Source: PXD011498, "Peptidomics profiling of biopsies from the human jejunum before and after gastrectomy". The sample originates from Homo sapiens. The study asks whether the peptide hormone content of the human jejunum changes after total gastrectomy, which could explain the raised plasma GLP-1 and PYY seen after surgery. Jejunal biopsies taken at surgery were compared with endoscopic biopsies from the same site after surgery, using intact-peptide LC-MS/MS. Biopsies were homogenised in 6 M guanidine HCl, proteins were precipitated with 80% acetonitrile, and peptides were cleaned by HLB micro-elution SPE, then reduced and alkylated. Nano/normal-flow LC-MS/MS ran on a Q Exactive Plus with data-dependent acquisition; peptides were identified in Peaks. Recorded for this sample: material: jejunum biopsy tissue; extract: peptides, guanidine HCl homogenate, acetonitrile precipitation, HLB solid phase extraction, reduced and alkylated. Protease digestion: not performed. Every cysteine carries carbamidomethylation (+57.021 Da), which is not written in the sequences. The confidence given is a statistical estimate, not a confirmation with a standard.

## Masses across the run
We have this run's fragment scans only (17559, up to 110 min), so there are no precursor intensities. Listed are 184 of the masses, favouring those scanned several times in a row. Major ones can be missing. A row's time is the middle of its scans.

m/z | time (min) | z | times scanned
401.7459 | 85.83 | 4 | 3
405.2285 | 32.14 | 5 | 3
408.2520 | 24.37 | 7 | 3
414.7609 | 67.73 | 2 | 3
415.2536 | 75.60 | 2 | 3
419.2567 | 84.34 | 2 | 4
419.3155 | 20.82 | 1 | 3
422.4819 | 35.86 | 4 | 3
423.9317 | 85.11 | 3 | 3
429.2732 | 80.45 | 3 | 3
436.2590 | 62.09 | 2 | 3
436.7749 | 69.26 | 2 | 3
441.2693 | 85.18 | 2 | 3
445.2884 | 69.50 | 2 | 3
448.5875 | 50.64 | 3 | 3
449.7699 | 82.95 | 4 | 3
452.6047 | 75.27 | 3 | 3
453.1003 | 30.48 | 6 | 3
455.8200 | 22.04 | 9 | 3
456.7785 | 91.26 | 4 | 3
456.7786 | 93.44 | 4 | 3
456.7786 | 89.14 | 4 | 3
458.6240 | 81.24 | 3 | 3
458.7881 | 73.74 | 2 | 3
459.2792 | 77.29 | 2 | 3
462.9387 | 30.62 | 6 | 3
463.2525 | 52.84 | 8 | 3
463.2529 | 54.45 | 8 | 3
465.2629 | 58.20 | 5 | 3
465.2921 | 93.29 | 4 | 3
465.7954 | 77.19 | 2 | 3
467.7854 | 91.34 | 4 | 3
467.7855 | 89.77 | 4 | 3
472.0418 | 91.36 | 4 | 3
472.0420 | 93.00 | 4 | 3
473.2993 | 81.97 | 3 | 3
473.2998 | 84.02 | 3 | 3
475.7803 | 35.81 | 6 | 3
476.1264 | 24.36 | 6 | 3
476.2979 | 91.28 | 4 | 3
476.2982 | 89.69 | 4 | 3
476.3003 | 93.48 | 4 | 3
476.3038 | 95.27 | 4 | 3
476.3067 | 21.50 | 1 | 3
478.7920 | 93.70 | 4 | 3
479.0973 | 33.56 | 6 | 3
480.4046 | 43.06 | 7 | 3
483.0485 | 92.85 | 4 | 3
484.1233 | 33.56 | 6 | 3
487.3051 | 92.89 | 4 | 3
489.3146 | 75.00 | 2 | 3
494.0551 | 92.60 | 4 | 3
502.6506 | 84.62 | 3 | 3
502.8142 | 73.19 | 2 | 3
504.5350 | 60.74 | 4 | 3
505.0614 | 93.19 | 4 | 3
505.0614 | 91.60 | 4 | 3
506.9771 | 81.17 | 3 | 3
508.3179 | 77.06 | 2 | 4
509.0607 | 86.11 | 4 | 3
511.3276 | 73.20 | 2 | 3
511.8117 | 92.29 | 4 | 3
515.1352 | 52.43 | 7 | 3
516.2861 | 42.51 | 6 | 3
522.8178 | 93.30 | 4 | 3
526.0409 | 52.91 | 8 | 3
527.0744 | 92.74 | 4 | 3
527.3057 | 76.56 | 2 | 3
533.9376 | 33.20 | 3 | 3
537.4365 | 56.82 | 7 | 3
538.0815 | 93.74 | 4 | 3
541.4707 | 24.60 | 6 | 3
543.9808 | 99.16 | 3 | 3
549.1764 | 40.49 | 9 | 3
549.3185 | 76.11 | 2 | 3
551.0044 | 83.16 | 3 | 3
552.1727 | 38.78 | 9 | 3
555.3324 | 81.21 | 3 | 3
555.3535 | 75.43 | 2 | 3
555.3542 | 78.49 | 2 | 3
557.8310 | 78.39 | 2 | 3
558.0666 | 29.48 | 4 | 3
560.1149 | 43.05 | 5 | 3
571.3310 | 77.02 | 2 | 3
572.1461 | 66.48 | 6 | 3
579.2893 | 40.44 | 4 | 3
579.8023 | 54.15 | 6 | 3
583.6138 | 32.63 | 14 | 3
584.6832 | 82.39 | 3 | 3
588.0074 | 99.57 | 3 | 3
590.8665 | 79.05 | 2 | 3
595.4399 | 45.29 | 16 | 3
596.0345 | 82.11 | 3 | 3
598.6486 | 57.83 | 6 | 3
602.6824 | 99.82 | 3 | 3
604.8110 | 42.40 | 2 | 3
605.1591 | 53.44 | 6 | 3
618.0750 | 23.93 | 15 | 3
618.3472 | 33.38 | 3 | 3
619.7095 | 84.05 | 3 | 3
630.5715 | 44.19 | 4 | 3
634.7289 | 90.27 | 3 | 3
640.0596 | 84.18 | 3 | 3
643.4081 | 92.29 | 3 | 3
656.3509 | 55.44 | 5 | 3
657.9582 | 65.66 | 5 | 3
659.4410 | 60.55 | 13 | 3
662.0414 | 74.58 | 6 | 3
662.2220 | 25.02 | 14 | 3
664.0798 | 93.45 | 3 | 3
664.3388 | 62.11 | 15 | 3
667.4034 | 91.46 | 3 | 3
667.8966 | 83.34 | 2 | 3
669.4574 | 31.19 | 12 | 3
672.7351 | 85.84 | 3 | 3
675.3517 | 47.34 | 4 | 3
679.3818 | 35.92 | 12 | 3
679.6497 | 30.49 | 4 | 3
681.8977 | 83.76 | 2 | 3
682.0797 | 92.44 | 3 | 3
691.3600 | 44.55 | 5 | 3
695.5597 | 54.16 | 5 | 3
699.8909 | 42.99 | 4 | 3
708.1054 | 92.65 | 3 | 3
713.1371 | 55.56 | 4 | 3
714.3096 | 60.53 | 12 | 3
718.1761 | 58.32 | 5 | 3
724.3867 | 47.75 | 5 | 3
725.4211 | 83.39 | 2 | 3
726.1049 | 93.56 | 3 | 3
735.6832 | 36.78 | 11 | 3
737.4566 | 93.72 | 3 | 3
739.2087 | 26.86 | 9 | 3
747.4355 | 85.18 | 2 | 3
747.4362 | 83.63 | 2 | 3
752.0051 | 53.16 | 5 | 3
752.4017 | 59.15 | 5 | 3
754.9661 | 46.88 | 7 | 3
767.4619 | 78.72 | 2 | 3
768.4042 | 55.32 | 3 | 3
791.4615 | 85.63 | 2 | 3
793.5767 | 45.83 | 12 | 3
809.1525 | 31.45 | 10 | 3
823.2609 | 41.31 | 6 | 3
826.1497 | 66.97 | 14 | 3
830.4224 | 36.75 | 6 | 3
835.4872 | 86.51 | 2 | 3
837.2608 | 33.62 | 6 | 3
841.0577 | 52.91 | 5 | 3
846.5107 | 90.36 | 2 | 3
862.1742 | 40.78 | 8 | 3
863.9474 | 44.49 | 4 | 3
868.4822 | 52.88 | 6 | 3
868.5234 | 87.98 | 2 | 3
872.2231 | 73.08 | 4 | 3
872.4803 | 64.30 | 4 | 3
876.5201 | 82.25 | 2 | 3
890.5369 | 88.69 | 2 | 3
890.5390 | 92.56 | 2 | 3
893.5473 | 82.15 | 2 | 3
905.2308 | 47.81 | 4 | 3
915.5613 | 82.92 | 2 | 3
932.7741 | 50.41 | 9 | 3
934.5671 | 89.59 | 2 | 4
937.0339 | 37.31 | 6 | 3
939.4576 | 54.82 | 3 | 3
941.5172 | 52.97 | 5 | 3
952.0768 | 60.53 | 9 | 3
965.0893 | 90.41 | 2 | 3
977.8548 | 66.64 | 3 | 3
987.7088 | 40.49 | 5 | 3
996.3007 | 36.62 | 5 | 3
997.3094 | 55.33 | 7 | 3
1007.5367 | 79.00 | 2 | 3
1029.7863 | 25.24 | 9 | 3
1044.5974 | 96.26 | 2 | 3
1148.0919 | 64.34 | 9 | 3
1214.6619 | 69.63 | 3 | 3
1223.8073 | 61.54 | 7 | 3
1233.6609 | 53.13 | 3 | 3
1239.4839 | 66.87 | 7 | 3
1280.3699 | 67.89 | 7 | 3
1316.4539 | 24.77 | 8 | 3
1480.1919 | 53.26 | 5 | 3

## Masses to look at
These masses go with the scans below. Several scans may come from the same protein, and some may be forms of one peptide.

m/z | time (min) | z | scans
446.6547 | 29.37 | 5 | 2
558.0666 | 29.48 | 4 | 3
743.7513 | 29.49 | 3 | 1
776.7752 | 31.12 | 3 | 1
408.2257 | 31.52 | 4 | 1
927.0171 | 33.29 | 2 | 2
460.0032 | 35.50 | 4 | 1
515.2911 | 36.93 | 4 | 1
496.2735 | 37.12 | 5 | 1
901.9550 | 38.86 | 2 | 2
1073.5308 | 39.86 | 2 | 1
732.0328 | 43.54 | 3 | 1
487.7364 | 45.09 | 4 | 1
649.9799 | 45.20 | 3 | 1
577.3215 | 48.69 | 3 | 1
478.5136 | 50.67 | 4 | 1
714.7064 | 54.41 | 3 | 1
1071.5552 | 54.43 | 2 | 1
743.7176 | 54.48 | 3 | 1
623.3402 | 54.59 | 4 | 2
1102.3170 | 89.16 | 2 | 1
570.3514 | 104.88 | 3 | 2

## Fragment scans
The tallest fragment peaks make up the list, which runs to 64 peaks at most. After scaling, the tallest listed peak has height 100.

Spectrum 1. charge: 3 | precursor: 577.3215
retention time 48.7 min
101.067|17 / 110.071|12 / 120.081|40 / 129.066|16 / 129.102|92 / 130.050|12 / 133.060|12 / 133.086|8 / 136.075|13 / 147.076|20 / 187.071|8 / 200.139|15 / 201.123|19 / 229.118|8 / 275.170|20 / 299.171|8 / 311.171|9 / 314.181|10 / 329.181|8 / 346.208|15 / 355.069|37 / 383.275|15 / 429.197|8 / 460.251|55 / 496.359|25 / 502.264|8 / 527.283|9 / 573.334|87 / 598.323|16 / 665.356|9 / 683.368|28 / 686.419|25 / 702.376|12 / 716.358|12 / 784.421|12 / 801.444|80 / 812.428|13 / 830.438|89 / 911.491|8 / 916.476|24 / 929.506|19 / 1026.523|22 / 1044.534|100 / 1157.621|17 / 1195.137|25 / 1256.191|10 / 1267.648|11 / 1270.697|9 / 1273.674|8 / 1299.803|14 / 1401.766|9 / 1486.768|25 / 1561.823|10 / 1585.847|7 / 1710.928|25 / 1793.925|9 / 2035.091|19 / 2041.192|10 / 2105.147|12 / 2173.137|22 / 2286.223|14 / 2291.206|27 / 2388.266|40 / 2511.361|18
Best match: GASLKPEFVDIINAKQ
Confidence: 99%
Also possible: -
From: Triosephosphate isomerase (TPI1, P60174)
Peak assignments: 1044.534: b10 | 830.438: b8 | 573.334: y5 | 801.444: y7 | 460.251: y4 | 120.081: imm. F | 683.368: b7 | 686.419: y6 | 1026.523: b10-H2O | 275.170: y2 | 147.076: y1 | 929.506: b9 | 201.123: int. SL | 1157.621: b11 | 129.066: b2 | 346.208: y3 | 200.139: int. AK | 812.428: b8-H2O | 784.421: y7-NH3 | 130.050: y1-NH3 | 314.181: int. NAK | 311.171: b4-H2O | 1270.697: b12 | 1401.766: y12 | 665.356: b7-H2O | 911.491: b9-H2O | 229.118: int. DI | 299.171: int. INA | 1273.674: y11 | 502.264: int. KPEF | 329.181: b4

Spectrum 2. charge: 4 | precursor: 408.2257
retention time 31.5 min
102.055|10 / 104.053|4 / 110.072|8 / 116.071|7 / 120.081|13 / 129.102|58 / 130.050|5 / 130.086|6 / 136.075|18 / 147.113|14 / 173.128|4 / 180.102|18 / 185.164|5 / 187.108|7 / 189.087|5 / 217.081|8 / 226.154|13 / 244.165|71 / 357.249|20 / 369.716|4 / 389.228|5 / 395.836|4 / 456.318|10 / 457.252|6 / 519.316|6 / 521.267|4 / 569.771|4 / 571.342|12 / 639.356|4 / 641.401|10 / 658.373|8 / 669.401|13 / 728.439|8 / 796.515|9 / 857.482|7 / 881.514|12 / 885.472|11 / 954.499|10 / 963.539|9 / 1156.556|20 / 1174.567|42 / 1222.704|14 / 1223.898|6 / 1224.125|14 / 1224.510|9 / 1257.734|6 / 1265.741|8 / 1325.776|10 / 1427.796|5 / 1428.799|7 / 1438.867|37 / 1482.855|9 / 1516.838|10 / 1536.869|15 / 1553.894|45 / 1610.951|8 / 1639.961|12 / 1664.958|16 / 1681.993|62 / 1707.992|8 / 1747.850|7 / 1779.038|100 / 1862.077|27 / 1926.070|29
Best match: RDGKLVSESSDVLPK
Confidence: 99%
Also possible: -
From: Keratin, type II cytoskeletal 8 (KRT8, P05787) (or a close relative)
Peak assignments: 244.165: y2 | 129.102: y1-H2O | 1174.567: b11 | 357.249: y3 | 1156.556: b11-H2O | 147.113: y1 | 669.401: b6 | 226.154: y2-H2O | 571.342: y5 | 885.472: b8 | 456.318: y4 | 954.499: b9-H2O | 102.055: imm. E | 658.373: y6 | 857.482: a8 | 130.086: y1-NH3 | 457.252: b4 | 369.716: b7-H2O^2+ | 521.267: b10-H2O^2+

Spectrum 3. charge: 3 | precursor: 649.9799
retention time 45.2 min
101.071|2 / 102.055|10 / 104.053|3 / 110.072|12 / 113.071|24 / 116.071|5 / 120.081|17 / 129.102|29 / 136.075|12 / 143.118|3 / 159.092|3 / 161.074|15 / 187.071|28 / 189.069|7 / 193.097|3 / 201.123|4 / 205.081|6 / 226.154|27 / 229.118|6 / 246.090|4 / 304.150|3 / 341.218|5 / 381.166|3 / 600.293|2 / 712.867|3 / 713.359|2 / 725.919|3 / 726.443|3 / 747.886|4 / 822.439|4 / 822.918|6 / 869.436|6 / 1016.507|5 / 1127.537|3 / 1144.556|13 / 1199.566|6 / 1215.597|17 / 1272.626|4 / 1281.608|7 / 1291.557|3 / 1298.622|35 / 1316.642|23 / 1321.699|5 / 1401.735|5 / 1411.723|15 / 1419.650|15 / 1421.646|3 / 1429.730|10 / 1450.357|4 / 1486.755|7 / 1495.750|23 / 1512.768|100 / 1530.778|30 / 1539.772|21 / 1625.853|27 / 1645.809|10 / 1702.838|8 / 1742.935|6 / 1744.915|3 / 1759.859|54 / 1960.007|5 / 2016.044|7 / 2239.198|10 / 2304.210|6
Best match: GMGYSMYREFWAKPKP
Confidence: 90%
Also possible: -
From: HIG1 domain family member 1A, mitochondrial (HIGD1A, Q9Y241)
Peak assignments: 1759.859: y14 | 226.154: y2-H2O | 1539.772: y12 | 120.081: imm. F | 161.074: a2 | 136.075: imm. Y | 102.055: imm. E | 1702.838: y13 | 189.069: b2 | 341.218: y3 | 1321.699: y10 | 116.071: y1 | 246.090: b3 | 159.092: imm. W | 104.053: imm. M
Likely co-fragmented peptide: QINRYGHFQATITIVEG/3 at m/z 649.68, with 205.081: y2 | 304.150: y3 | 869.436: b7 | 1016.507: b8 | 1144.556: b9 | 1215.597: b10 | 1316.642: b11 | 1429.730: b12 | 1530.778: b13 | 1742.935: b15

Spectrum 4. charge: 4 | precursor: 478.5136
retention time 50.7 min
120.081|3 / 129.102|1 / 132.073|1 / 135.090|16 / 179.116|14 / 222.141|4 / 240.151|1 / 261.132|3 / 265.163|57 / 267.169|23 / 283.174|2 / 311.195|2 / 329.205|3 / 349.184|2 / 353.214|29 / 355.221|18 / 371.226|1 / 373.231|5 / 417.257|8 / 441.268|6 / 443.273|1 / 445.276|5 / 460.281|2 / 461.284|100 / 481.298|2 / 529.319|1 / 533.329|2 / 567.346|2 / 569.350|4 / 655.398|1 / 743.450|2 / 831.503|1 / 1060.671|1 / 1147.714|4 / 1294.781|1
Best match: NQASDTFSGIGKKFGLLK
Confidence: 60%
Also possible: another sequence or form, 40%
From: Adipogenesis regulatory factor (ADIRF, Q15847), if the peptide is right
Peak assignments: 1147.714: y11 | 120.081: imm. F | 1060.671: y10 | 1294.781: y12 | 129.102: y1-H2O

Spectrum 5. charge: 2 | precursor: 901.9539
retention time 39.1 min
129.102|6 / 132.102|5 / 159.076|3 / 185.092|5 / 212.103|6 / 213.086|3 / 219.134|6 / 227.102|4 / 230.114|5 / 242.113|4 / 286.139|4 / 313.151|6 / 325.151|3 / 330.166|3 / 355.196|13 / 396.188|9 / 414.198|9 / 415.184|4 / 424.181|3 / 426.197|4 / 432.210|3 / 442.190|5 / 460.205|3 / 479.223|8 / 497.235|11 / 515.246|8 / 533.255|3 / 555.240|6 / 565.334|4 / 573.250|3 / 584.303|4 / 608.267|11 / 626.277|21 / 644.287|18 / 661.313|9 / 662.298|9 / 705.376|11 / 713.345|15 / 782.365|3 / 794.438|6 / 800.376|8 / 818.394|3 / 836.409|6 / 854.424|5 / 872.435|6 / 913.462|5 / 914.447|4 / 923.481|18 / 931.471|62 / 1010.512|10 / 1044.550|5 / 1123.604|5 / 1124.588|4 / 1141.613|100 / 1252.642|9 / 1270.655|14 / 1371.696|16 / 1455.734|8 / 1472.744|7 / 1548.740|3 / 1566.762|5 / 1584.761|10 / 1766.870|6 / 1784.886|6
Best match: ASATTTEPLPEKTQESL
Confidence: 99%
Also possible: -
From: Tumor protein D52 (TPD52, P55327)
Peak assignments: 1141.613: y10 | 931.471: y8 | 644.287: b7-H2O | 1371.696: y12 | 713.345: int. PEKTQE | 1270.655: y11 | 355.196: int. PEK | 705.376: y6 | 1584.761: b15 | 1252.642: y11-H2O | 662.298: b7 | 414.198: b5-H2O | 1455.734: b14 | 515.246: b6-H2O | 1472.744: y13 | 212.103: b3-H2O | 313.151: b4-H2O | 219.134: y2 | 872.435: b9 | 836.409: b16^2+ | 1123.604: y10-H2O | 913.462: y8-H2O | 1566.762: b15-H2O | 854.424: b9-H2O | 132.102: y1 | 1044.550: y9 | 230.114: b3 | 1124.588: y10-NH3 | 565.334: int. PLPEK | 584.303: int. PEKTQ | 914.447: y8-NH3 | 227.102: int. EP | 330.166: y3-H2O | 159.076: b2 | 432.210: b5 | 533.255: b6

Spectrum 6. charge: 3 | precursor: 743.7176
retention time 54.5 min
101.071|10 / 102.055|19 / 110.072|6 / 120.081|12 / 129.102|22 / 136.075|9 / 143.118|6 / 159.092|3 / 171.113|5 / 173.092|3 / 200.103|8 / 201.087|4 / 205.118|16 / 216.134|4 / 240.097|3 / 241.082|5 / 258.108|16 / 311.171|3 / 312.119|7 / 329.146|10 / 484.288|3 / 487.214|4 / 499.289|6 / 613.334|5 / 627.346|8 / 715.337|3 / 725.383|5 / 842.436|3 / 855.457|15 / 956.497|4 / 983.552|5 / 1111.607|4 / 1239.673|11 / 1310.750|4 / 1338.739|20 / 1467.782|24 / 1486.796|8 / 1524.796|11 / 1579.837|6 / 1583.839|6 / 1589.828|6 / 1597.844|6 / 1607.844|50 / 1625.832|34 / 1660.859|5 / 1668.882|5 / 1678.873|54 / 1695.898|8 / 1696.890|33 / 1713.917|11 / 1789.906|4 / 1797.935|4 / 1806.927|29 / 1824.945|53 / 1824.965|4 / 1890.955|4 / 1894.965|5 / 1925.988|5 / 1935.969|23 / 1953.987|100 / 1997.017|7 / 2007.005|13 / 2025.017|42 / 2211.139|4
Best match: [Acetyl]-ASKGLQDLKQQVEGTAQEAVS
Confidence: 99%
Also possible: -
From: Adipogenesis regulatory factor (ADIRF, Q15847)
Peak assignments: 1953.987: b18 | 1678.873: b16-H2O | 1824.945: b17 | 1607.844: b15-H2O | 2025.017: b19 | 1696.890: b16 | 1806.927: b17-H2O | 1467.782: b13 | 1935.969: b18-H2O | 1338.739: b12 | 102.055: imm. E | 258.108: int. QE | 205.118: y2 | 855.457: b8 | 2007.005: b19-H2O | 1239.673: b11 | 1524.796: b14 | 329.146: int. AQE | 101.071: imm. Q | 200.103: int. AQ | 627.346: b6 | 1997.017: a19 | 143.118: int. GL-CO | 499.289: b5 | 1668.882: a16 | 171.113: int. GL | 1925.988: a18 | 725.383: b13-H2O^2+ | 983.552: b9 | 201.087: b2 | 1310.750: a12 | 1111.607: b10 | 216.134: int. SK | 173.092: a2 | 240.097: int. QE-H2O | 484.288: int. KQQV | 311.171: b3-H2O

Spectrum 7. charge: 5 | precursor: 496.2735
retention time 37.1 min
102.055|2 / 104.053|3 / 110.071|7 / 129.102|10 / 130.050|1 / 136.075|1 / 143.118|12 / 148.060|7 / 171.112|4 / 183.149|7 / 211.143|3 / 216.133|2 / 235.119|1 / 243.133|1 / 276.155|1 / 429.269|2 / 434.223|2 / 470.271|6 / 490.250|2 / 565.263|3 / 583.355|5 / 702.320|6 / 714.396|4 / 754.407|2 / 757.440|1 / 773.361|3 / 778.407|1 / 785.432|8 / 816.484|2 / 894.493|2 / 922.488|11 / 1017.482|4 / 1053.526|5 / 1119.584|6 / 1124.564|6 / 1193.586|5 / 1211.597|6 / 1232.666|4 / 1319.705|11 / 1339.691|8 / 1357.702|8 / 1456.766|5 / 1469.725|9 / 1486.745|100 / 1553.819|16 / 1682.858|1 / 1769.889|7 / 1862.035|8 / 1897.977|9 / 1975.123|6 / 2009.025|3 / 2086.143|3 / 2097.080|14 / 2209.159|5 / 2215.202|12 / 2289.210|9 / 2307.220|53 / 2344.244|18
Best match: AVPIAQKSEPHSLSSEALMRRAV
Confidence: 99%
Also possible: -
From: Diablo IAP-binding mitochondrial protein (DIABLO, Q9NR28)
Peak assignments: 2307.220: y21 | 1553.819: y14 | 2097.080: y19 | 143.118: a2 | 1319.705: y12 | 2289.210: b21 | 1897.977: y17 | 110.071: imm. H | 1769.889: y16 | 1119.584: y10 | 1456.766: y13 | 1232.666: y11 | 171.112: b2 | 2009.025: y18-NH3 | 104.053: imm. M | 102.055: imm. E | 816.484: y7 | 1682.858: y15

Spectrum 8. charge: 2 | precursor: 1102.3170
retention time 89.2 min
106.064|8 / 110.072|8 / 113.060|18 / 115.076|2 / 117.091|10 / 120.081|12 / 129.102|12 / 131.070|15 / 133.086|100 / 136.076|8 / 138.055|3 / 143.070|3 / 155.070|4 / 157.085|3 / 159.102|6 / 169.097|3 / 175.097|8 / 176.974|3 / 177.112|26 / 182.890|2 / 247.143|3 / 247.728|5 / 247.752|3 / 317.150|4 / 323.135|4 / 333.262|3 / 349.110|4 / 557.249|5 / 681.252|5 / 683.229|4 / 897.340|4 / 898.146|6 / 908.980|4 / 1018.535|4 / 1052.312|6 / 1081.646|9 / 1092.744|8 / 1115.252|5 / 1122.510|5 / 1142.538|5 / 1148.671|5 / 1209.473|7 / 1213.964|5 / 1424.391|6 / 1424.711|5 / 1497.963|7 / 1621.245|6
Best match: none found

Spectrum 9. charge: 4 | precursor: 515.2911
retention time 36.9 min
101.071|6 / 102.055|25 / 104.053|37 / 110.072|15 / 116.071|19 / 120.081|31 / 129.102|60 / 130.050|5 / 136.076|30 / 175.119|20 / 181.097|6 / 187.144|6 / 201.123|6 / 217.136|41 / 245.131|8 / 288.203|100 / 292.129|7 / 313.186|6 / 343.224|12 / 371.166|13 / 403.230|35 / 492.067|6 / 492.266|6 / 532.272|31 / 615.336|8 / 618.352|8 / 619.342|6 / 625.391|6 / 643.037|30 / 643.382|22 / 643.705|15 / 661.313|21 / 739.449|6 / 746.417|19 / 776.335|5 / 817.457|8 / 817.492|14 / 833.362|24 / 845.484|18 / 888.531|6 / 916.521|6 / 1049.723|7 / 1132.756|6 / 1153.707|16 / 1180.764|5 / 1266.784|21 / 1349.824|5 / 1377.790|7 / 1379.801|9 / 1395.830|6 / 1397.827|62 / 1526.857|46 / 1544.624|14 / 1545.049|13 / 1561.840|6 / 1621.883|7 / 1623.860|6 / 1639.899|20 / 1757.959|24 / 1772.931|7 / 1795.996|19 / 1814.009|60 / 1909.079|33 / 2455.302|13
Best match: MLLRIKKTIQGDEEDLR
Confidence: 99%
Also possible: -
From: Alpha-soluble NSF attachment protein (NAPA, P54920)
Peak assignments: 288.203: y2 | 1397.827: b12 | 1814.009: y15 | 1526.857: b13 | 217.136: a2 | 104.053: imm. M | 403.230: y3 | 1909.079: y16-H2O | 532.272: y4 | 643.037: y16^3+ | 102.055: imm. E | 833.362: y7 | 661.313: y5 | 175.119: y1 | 1795.996: y15-H2O | 245.131: b2 | 101.071: imm. Q | 776.335: y6

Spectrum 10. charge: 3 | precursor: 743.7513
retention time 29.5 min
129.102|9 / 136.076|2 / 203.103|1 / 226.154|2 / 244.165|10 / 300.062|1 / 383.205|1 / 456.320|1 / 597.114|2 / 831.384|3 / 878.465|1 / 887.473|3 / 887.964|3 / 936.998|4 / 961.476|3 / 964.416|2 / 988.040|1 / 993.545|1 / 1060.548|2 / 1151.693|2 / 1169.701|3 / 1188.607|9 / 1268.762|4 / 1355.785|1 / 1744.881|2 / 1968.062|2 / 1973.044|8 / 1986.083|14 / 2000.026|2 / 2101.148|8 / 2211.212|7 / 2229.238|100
Against scan 2, this peptide measures about 599.36 Da heavier. Shared peaks include scan 2's y2 and y4. Moved by the same mass: scan 2's b6 to 1268.762 (b11 here).
Best match: KKIETRDGKLVSESSDVLPK
Confidence: 90%
Also possible: -
From: Keratin, type II cytoskeletal 8 (KRT8, P05787) (or a close relative)
Peak assignments: 2229.238: precursor | 1986.083: b18 | 244.165: y2 | 129.102: b2^2+ | 2101.148: y19 | 1973.044: y18 | 1268.762: b11 | 936.998: b17^2+ | 961.476: y9 | 1169.701: b10 | 887.473: b16^2+ | 1060.548: y10 | 1968.062: b18-H2O | 226.154: y2-H2O | 1151.693: b10-H2O | 456.320: y4 | 993.545: b18^2+ | 1355.785: b12 | 878.465: b16-H2O^2+

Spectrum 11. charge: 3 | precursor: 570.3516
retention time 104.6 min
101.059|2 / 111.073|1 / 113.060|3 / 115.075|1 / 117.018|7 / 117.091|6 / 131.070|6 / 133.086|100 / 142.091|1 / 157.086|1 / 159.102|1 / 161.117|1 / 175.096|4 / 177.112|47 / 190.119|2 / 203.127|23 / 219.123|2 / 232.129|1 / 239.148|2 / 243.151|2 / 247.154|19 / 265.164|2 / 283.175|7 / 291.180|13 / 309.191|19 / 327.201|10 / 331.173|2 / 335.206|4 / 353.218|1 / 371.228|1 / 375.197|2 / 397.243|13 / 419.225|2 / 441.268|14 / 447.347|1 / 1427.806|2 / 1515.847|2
Best match: no confident match

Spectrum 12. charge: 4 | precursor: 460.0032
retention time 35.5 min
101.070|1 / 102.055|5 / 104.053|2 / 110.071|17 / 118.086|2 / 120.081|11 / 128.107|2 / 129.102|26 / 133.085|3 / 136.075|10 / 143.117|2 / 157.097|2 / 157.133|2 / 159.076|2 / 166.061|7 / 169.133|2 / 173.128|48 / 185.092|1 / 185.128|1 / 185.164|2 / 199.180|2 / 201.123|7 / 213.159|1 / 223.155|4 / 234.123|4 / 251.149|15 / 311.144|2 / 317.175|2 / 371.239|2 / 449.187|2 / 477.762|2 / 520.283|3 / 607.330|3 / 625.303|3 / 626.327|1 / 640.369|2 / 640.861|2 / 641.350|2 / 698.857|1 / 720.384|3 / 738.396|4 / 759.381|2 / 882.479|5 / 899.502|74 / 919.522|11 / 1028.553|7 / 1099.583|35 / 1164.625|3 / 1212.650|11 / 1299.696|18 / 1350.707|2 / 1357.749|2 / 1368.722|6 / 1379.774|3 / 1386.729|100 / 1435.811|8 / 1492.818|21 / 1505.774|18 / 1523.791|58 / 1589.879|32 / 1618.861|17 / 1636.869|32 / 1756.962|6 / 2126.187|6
Best match: SIIHSSLAEPRVSVREG
Confidence: 99%
Also possible: -
From: Fatty acid synthase (FASN, P49327)
Peak assignments: 1386.729: y13 | 899.502: y8 | 1523.791: y14 | 173.128: a2 | 1099.583: y10 | 1636.869: y15 | 1299.696: y12 | 1505.774: y14-H2O | 1618.861: y15-H2O | 110.071: imm. H | 251.149: int. IH | 1028.553: y9 | 201.123: b2 | 1368.722: y13-H2O | 882.479: y8-NH3 | 102.055: imm. E | 223.155: int. IH-CO | 520.283: b5-H2O | 157.133: int. LA-CO | 641.350: y12-H2O^2+ | 185.128: int. LA

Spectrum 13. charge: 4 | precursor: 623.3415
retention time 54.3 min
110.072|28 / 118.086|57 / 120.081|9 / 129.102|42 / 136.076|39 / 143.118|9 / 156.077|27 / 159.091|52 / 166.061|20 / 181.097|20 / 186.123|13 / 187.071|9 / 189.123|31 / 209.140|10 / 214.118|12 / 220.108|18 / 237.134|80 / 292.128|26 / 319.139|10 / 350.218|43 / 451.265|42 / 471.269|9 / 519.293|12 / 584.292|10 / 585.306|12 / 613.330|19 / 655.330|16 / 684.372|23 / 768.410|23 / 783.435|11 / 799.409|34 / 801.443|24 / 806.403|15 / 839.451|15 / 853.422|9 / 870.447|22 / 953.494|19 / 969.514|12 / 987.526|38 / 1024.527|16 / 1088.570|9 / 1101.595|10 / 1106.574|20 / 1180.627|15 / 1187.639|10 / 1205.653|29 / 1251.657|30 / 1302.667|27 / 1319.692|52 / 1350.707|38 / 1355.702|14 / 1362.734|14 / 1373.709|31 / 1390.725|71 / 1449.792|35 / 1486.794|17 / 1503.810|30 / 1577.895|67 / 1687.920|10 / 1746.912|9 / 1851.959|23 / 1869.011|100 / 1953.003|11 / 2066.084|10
Best match: VHLTPEEKTAVNALWGKVNVDAV
Confidence: 99%
Also possible: -
From: Hemoglobin subunit delta (HBD, P02042) (or a close relative)
Peak assignments: 237.134: b2 | 1390.725: b13 | 118.086: y1 | 1319.692: b12 | 159.091: imm. W | 350.218: b3 | 451.265: b4 | 987.526: y9 | 1373.709: b13-NH3 | 189.123: y2 | 1503.810: b14 | 1205.653: b11 | 110.072: imm. H | 1302.667: b12-NH3 | 801.443: y8 | 684.372: y13-NH3^2+ | 1106.574: b10 | 1486.794: b14-NH3 | 806.403: b7 | 1362.734: a13 | 186.123: int. GK | 969.514: y9-H2O | 214.118: int. VN | 783.435: y8-H2O | 1187.639: b11-H2O | 209.140: a2 | 1746.912: b16 | 1088.570: b10-H2O | 187.071: int. DA | 471.269: int. WGKV

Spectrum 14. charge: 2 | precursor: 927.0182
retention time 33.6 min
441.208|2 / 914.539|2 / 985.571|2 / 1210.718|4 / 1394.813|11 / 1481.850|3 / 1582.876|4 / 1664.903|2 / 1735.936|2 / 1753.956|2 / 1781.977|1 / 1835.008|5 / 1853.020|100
Best match: AAQTSPSPKAGAATGRIVAV
Confidence: 90%
Also possible: -
From: ATP synthase F(1) complex subunit beta, mitochondrial (ATP5F1B, P06576)
Peak assignments: 1853.020: precursor | 1394.813: y15 | 1210.718: y13 | 1582.876: y17 | 1481.850: y16 | 1664.903: b18 | 1735.936: b19 | 985.571: y11 | 914.539: y10 | 441.208: b5-H2O | 1781.977: y19

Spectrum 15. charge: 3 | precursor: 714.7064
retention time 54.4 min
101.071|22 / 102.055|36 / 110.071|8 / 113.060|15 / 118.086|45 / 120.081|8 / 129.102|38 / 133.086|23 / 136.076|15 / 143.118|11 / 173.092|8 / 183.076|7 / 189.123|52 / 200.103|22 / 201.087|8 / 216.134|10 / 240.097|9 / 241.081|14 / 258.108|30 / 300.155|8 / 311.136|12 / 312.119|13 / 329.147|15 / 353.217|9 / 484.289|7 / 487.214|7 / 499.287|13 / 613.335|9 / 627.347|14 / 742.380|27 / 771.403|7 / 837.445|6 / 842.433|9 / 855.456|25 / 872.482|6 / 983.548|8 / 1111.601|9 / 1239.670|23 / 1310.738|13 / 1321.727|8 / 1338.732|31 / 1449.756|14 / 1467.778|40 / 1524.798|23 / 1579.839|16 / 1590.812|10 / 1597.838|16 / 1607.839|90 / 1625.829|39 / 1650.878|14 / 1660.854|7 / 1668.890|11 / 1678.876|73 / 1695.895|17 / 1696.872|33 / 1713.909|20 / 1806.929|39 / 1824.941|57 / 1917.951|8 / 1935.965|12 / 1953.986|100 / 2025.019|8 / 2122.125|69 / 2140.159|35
Relative to scan 6, this peptide measures about 87.03 Da lighter. The peaks in common include scan 6's b11, b12, b13, b14, b16, b17, b18 and b19. Moved by the same mass: scan 6's y2 to 118.086 (y1 here).
Best match: [Acetyl]-ASKGLQDLKQQVEGTAQEAV
Confidence: 98%
Also possible: -
From: Adipogenesis regulatory factor (ADIRF, Q15847)
Peak assignments: 1953.986: b18 | 1607.839: b15-H2O | 1678.876: b16-H2O | 1824.941: b17 | 189.123: y2 | 118.086: y1 | 1467.778: b13 | 1806.929: b17-H2O | 102.055: imm. E | 1696.872: b16 | 1338.732: b12 | 258.108: int. QE | 742.380: b7 | 855.456: b8 | 1524.798: b14 | 1239.670: b11 | 200.103: int. AQ | 101.071: imm. Q | 329.147: int. AQE | 627.347: b6 | 1449.756: b13-H2O | 1310.738: a12 | 499.287: b5 | 311.136: int. AQE-H2O | 1935.965: b18-H2O | 1668.890: a16 | 216.134: int. SK | 1111.601: b10 | 240.097: int. QE-H2O | 300.155: y3-H2O | 201.087: b2 | 2025.019: b19 | 983.548: b9 | 173.092: a2 | 183.076: b2-H2O | 484.289: int. KQQV | 837.445: b8-H2O

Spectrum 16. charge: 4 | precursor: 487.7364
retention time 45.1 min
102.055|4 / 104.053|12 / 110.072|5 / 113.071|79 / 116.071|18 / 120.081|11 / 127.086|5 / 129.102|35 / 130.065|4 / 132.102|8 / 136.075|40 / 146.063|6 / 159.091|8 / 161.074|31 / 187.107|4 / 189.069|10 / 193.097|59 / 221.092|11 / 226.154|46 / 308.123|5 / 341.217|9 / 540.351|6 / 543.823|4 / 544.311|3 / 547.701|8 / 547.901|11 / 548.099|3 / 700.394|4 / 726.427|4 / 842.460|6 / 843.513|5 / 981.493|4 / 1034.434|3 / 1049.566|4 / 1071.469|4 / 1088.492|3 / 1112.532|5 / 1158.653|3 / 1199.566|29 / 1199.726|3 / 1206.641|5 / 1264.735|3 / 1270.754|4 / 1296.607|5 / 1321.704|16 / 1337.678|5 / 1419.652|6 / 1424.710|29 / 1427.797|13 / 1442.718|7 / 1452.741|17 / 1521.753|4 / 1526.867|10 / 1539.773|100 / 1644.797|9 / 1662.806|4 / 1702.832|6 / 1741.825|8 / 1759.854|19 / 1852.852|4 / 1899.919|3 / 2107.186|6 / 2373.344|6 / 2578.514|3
The same neutral mass as scan 3, in a different charge state and at about the same time. The peaks in common include scan 3's b2, y1, y3, y10, y12, y13 and y14.
Best match: GMGYSMYREFWAKPKP
Confidence: 99%
Also possible: -
From: HIG1 domain family member 1A, mitochondrial (HIGD1A, Q9Y241)
Peak assignments: 1539.773: y12 | 226.154: y2-H2O | 136.075: imm. Y | 161.074: a2 | 1759.854: y14 | 116.071: y1 | 1452.741: y11 | 1321.704: y10 | 104.053: imm. M | 120.081: imm. F | 189.069: b2 | 341.217: y3 | 159.091: imm. W | 1702.832: y13 | 540.351: y5 | 308.123: int. GYS | 726.427: y6 | 102.055: imm. E | 1521.753: y12-H2O

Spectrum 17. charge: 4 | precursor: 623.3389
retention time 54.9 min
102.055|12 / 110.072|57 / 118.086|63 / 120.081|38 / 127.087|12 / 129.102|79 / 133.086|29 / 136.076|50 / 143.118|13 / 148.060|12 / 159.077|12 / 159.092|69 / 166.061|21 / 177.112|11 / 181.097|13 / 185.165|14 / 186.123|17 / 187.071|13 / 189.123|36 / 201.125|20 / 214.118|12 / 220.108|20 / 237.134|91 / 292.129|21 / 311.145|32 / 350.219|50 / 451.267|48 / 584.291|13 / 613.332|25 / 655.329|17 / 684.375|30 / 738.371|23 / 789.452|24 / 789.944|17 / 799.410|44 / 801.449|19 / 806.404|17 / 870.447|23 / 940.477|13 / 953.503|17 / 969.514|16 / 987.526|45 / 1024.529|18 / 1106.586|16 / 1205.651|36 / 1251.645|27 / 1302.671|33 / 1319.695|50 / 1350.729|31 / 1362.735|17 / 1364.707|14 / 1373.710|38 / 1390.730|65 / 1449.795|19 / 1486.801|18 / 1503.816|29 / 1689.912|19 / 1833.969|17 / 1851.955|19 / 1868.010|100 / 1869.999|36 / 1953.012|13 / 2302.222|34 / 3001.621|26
Same precursor as scan 13. Recurring here: that scan's b11, b12, b13, b14, y1, y2, y8 and y9.
Best match: VHLTPEEKTAVNALWGKVNVDAV
Confidence: 99%
Also possible: -
From: Hemoglobin subunit delta (HBD, P02042) (or a close relative)
Peak assignments: 237.134: b2 | 159.092: imm. W | 1390.730: b13 | 118.086: y1 | 110.072: imm. H | 1319.695: b12 | 350.219: b3 | 451.267: b4 | 987.526: y9 | 1373.710: b13-NH3 | 189.123: y2 | 1205.651: b11 | 2302.222: b21 | 1302.671: b12-NH3 | 684.375: y13-NH3^2+ | 1503.816: b14 | 801.449: y8 | 1486.801: b14-NH3 | 806.404: b7 | 186.123: int. GK | 1362.735: a13 | 1106.586: b10 | 969.514: y9-H2O | 187.071: int. DA | 214.118: int. VN | 102.055: imm. E | 159.077: int. DA-CO

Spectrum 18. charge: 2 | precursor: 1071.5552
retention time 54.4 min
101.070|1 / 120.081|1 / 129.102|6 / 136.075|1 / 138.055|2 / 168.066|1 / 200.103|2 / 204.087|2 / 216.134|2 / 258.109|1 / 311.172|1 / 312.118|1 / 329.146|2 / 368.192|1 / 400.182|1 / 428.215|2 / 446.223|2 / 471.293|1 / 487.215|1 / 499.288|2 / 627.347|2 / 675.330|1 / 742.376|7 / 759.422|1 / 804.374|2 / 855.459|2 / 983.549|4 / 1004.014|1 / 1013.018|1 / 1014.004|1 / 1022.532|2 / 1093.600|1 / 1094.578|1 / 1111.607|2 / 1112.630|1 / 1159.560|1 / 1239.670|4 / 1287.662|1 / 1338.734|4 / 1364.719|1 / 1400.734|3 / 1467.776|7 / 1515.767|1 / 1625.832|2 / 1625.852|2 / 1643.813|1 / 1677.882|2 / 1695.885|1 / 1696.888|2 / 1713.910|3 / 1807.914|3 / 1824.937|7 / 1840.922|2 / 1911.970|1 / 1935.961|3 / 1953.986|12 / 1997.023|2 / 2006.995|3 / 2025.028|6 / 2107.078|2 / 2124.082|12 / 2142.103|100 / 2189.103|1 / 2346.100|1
Same neutral mass as scan 15, at another charge and at about the same time. Recurring here: that scan's b10, b11, b12, b13, b16, b17, b18 and b19.
Best match: [Acetyl]-ASKGLQDLKQQVEGTAQEAV
Confidence: 99%
Also possible: -
From: Adipogenesis regulatory factor (ADIRF, Q15847)
Peak assignments: 2142.103: precursor | 1953.986: b18 | 1824.937: b17 | 1467.776: b13 | 742.376: b7 | 2025.028: b19 | 1239.670: b11 | 983.549: b9 | 1338.734: b12 | 1935.961: b18-H2O | 1807.914: b17-NH3 | 1400.734: y13 | 329.146: int. AQE | 1696.888: b16 | 855.459: b8 | 499.288: b5 | 627.347: b6 | 804.374: y8 | 446.223: y4 | 1625.852: b15 | 1111.607: b10 | 1997.023: a19 | 428.215: y4-H2O | 675.330: y7 | 1287.662: y12 | 1093.600: b10-H2O | 1159.560: y11 | 101.070: imm. Q | 1004.014: b19-H2O^2+ | 311.172: b3-H2O | 368.192: b4-H2O | 1515.767: y14 | 471.293: a5 | 1094.578: b10-NH3 | 400.182: int. AQEA | 1643.813: y15 | 1013.018: b19^2+

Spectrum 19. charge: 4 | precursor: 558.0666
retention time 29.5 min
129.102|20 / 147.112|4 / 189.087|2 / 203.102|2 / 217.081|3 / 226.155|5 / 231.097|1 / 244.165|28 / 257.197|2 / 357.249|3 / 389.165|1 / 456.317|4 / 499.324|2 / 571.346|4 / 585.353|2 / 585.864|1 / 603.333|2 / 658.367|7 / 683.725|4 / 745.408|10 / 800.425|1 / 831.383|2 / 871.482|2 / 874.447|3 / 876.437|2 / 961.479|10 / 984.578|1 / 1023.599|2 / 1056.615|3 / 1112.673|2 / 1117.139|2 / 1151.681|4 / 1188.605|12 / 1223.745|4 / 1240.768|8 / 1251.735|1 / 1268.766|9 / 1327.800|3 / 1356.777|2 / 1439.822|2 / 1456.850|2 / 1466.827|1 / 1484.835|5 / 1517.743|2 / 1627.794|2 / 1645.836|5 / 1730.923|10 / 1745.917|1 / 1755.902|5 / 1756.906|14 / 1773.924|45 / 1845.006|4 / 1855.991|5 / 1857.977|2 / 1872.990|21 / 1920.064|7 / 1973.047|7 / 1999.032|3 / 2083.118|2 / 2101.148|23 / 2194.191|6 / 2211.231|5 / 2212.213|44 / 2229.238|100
Same neutral mass as scan 10, at another charge and at about the same time. Shared peaks include scan 10's b2^2+, b11, y2, y4, y9, y18 and y19.
Best match: KKIETRDGKLVSESSDVLPK
Confidence: 99%
Also possible: -
From: Keratin, type II cytoskeletal 8 (KRT8, P05787) (or a close relative)
Peak assignments: 2229.238: precursor | 1773.924: b16 | 244.165: y2 | 2101.148: y19 | 1872.990: b17 | 129.102: b2^2+ | 1756.906: b16-NH3 | 1730.923: y16 | 745.408: y7 | 961.479: y9 | 1268.766: b11 | 1240.768: a11 | 1973.047: y18 | 658.367: y6 | 226.155: y2-H2O | 1855.991: b17-NH3 | 1755.902: b16-H2O | 1484.835: b13 | 1845.006: a17 | 1151.681: b10-H2O | 456.317: y4 | 571.346: y5 | 147.112: y1 | 1056.615: b9 | 874.447: y8 | 357.249: y3 | 217.081: int. SE | 2083.118: b19 | 585.353: b10^2+ | 1456.850: a13 | 189.087: int. SE-CO | 499.324: b4 | 257.197: b2 | 203.102: int. ET-CO | 1251.735: b11-NH3 | 1466.827: b13-H2O | 231.097: int. ET | 389.165: int. SSDV

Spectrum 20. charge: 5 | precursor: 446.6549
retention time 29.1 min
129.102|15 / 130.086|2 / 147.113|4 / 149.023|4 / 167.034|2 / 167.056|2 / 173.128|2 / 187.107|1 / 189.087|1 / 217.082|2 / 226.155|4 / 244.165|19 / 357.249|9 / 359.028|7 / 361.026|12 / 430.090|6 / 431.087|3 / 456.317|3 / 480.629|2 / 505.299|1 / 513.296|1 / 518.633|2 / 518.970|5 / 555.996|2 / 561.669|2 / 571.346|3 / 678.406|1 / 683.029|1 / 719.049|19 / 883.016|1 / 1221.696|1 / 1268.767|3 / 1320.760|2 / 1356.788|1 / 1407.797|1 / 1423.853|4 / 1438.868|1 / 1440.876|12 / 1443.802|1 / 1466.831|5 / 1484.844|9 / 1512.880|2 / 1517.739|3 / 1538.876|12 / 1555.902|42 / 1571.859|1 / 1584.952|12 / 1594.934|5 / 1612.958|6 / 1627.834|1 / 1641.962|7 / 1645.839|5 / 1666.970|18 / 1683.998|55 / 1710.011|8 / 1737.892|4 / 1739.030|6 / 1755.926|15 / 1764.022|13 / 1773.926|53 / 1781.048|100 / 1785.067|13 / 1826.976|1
Same neutral mass as scan 19, at another charge and at about the same time. Recurring here: that scan's b11, b13, b16, y1, y2, y3, y4 and y5.
Best match: KKIETRDGKLVSESSDVLPK
Confidence: 99%
Also possible: -
From: Keratin, type II cytoskeletal 8 (KRT8, P05787) (or a close relative)
Peak assignments: 1773.926: b16 | 244.165: y2 | 1755.926: b16-H2O | 129.102: b2^2+ | 357.249: y3 | 1484.844: b13 | 1466.831: b13-H2O | 147.113: y1 | 226.155: y2-H2O | 1268.767: b11 | 456.317: y4 | 571.346: y5 | 130.086: y1-NH3 | 678.406: b12^2+ | 1571.859: b14

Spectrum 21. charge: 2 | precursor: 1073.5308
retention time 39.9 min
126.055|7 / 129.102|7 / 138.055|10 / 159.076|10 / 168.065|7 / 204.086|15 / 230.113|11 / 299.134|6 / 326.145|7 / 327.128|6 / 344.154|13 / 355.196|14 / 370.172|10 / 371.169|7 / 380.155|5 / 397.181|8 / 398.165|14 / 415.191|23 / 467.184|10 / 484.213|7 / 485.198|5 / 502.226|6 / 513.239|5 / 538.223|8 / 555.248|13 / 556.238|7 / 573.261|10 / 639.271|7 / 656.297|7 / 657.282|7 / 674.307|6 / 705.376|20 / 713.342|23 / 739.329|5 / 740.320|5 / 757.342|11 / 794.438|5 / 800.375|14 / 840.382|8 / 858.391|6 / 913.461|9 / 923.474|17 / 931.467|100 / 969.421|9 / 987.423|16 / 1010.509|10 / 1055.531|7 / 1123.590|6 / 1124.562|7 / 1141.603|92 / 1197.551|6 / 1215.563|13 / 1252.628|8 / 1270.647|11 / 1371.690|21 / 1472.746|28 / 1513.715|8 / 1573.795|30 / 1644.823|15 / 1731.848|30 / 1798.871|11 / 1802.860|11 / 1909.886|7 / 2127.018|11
Compared with scan 5, this peptide measures about 343.15 Da heavier. Shared peaks include that scan's y6, y8, y10, y11, y12 and y13. Shifted by that mass: that scan's b2 to 502.226 (b6 here), b3 to 573.261 (b7 here), b9 to 1215.563 (b13 here), b14 to 1798.871 (b18 here).
Best match: SAANASATTTEPLPEKTQESL
Confidence: 99%
Also possible: -
From: Tumor protein D52 (TPD52, P55327)
Peak assignments: 931.467: y8 | 1141.603: y10 | 1573.795: y14 | 1731.848: y16 | 1472.746: y13 | 415.191: b5 | 713.342: int. PEKTQE | 1371.690: y12 | 705.376: y6 | 987.423: b11-H2O | 1644.823: y15 | 355.196: int. PEK | 398.165: b5-NH3 | 555.248: b7-H2O | 344.154: b4 | 1215.563: b13 | 757.342: b9-H2O | 1798.871: b18 | 1270.647: y11 | 230.113: b3 | 159.076: b2 | 573.261: b7 | 913.461: y8-H2O | 1252.628: y11-H2O | 397.181: b5-H2O | 326.145: b4-H2O | 1909.886: b19-H2O | 656.297: b8-H2O | 1124.562: y10-NH3 | 556.238: b7-NH3 | 484.213: b6-H2O | 657.282: b8-NH3 | 327.128: b4-NH3 | 858.391: b10-H2O | 502.226: b6 | 1123.590: y10-H2O | 674.307: b8 | 485.198: b6-NH3

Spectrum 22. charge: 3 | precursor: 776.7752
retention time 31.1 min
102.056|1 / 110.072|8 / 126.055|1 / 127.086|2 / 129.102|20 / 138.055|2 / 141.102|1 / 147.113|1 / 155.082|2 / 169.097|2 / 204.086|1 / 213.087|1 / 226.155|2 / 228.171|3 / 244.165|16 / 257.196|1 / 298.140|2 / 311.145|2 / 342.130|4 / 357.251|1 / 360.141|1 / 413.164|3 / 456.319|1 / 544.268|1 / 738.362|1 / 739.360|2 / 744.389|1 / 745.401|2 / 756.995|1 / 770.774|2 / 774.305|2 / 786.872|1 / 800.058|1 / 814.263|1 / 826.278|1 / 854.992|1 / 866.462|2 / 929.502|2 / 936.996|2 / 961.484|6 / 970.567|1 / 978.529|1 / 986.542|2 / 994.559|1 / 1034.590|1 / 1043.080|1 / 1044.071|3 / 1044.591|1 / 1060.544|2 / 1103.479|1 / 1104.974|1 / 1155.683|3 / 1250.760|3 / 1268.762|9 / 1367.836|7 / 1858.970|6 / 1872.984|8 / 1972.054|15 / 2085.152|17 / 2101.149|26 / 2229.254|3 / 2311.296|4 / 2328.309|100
Against scan 20, this peptide measures about 99.07 Da heavier. Recurring here: scan 20's y1, y2, y3 and y4. Shifted by that mass: that scan's b11 to 1367.836 (b12 here), b16 to 1872.984 (b17 here).
Best match: VKKIETRDGKLVSESSDVLPK
Confidence: 99%
Also possible: -
From: Keratin, type II cytoskeletal 8 (KRT8, P05787) (or a close relative)
Peak assignments: 2328.309: precursor | 2101.149: y19 | 129.102: y1-H2O | 2085.152: b19 | 244.165: y2 | 1972.054: b18 | 1268.762: b11 | 1872.984: b17 | 1367.836: b12 | 961.484: y9 | 228.171: b2 | 2229.254: y20 | 1155.683: b10 | 1250.760: b11-H2O | 1060.544: y10 | 226.155: y2-H2O | 936.996: b17^2+ | 770.774: precursor-H2O^3+ | 986.542: b18^2+ | 745.401: y7 | 357.251: y3 | 456.319: y4 | 978.529: y18-NH3^2+ | 970.567: b8 | 102.056: imm. E | 257.196: int. KK | 1043.080: b19^2+ | 147.113: y1

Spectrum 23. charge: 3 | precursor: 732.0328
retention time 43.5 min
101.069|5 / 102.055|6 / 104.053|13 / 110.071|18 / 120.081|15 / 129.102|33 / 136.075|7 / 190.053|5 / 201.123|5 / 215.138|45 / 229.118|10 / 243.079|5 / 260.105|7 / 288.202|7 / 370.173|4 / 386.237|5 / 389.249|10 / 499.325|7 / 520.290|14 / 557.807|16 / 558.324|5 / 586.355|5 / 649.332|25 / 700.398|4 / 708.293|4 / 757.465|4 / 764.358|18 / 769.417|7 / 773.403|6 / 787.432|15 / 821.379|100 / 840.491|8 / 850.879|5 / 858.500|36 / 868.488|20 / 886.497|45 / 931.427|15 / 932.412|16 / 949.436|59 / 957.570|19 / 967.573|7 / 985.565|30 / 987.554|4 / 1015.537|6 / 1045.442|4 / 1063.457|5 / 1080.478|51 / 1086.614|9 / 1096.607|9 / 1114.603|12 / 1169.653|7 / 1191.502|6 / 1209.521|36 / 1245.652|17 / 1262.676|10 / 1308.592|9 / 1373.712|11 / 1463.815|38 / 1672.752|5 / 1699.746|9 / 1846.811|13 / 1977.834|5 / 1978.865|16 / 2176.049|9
Best match: [Acetyl]-SKKISGGSVVEMQGDEMTRI
Confidence: 85%
Also possible: SKK[Acetyl]ISGGSVVEMQGDEMTRI, 5%; SK[Acetyl]KISGGSVVEMQGDEMTRI, 5%
Too few site-determining ions to place the modification firmly.
From: Isocitrate dehydrogenase [NADP] cytoplasmic (IDH1, O75874)
Peak assignments (best match): 821.379: y7 | 949.436: y8 | 1080.478: y9 | 886.497: b9 | 1209.521: y10 | 858.500: a9 | 985.565: b10 | 649.332: y5 | 868.488: b9-H2O | 957.570: a10 | 764.358: y6 | 1245.652: b12 | 932.412: y8-NH3 | 557.807: b11^2+ | 931.427: y8-H2O | 787.432: b8 | 520.290: y4 | 104.053: imm. M | 1114.603: b11 | 1373.712: b13 | 389.249: y3 | 229.118: int. VE | 1308.592: y11 | 1086.614: a11 | 1096.607: b11-H2O | 260.105: int. MQ | 769.417: b8-H2O | 499.325: b4 | 288.202: y2 | 1191.502: y10-H2O | 102.055: a1 | 1063.457: y9-NH3 | 386.237: b3 | 201.123: int. IS | 586.355: b5 | 700.398: b7

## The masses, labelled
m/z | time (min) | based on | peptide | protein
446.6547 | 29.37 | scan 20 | KKIETRDGKLVSESSDVLPK | KRT8 (or a close relative)
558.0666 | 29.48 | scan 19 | KKIETRDGKLVSESSDVLPK | KRT8 (or a close relative)
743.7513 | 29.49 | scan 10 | KKIETRDGKLVSESSDVLPK | KRT8 (or a close relative)
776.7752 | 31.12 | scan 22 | VKKIETRDGKLVSESSDVLPK | KRT8 (or a close relative)
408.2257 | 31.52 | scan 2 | RDGKLVSESSDVLPK | KRT8 (or a close relative)
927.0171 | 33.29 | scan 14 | AAQTSPSPKAGAATGRIVAV | ATP5F1B
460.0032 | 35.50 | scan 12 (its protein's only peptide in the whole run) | SIIHSSLAEPRVSVREG | FASN (rests on one peptide)
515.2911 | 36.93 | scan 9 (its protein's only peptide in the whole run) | MLLRIKKTIQGDEEDLR | NAPA (rests on one peptide)
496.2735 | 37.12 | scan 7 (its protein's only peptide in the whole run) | AVPIAQKSEPHSLSSEALMRRAV | DIABLO (rests on one peptide)
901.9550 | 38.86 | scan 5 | ASATTTEPLPEKTQESL | TPD52
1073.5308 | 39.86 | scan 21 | SAANASATTTEPLPEKTQESL | TPD52
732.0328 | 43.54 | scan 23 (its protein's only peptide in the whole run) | [Acetyl]-SKKISGGSVVEMQGDEMTRI (site uncertain) | IDH1 (rests on one peptide)
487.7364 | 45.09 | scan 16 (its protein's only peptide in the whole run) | GMGYSMYREFWAKPKP | HIGD1A (rests on one peptide)
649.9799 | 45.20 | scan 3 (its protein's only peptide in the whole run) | GMGYSMYREFWAKPKP | HIGD1A (rests on one peptide)
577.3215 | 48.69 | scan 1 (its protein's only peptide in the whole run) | GASLKPEFVDIINAKQ | TPI1 (rests on one peptide)
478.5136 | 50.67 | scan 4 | NQASDTFSGIGKKFGLLK (uncertain) | ADIRF, if the peptide is right
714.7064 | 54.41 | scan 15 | [Acetyl]-ASKGLQDLKQQVEGTAQEAV | ADIRF
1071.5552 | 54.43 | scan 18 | [Acetyl]-ASKGLQDLKQQVEGTAQEAV | ADIRF
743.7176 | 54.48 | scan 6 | [Acetyl]-ASKGLQDLKQQVEGTAQEAVS | ADIRF
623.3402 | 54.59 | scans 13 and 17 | VHLTPEEKTAVNALWGKVNVDAV | HBD (or a close relative)
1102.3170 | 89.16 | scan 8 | unknown | -
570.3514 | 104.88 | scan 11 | unknown | -

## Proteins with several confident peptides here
- Scans 2, 10, 19, 20 and 22: 3 peptides of Keratin, type II cytoskeletal 8 (KRT8, P05787). These scans cover residues 463-483 of its 483 residues.
- Scans 5 and 21: 2 peptides of Tumor protein D52 (TPD52, P55327). These scans cover residues 204-224 of its 224 residues.
- Scans 6, 15 and 18: 2 peptides of Adipogenesis regulatory factor (ADIRF, Q15847). These scans cover residues 2-22 of its 76 residues. Scan 4 may belong here too.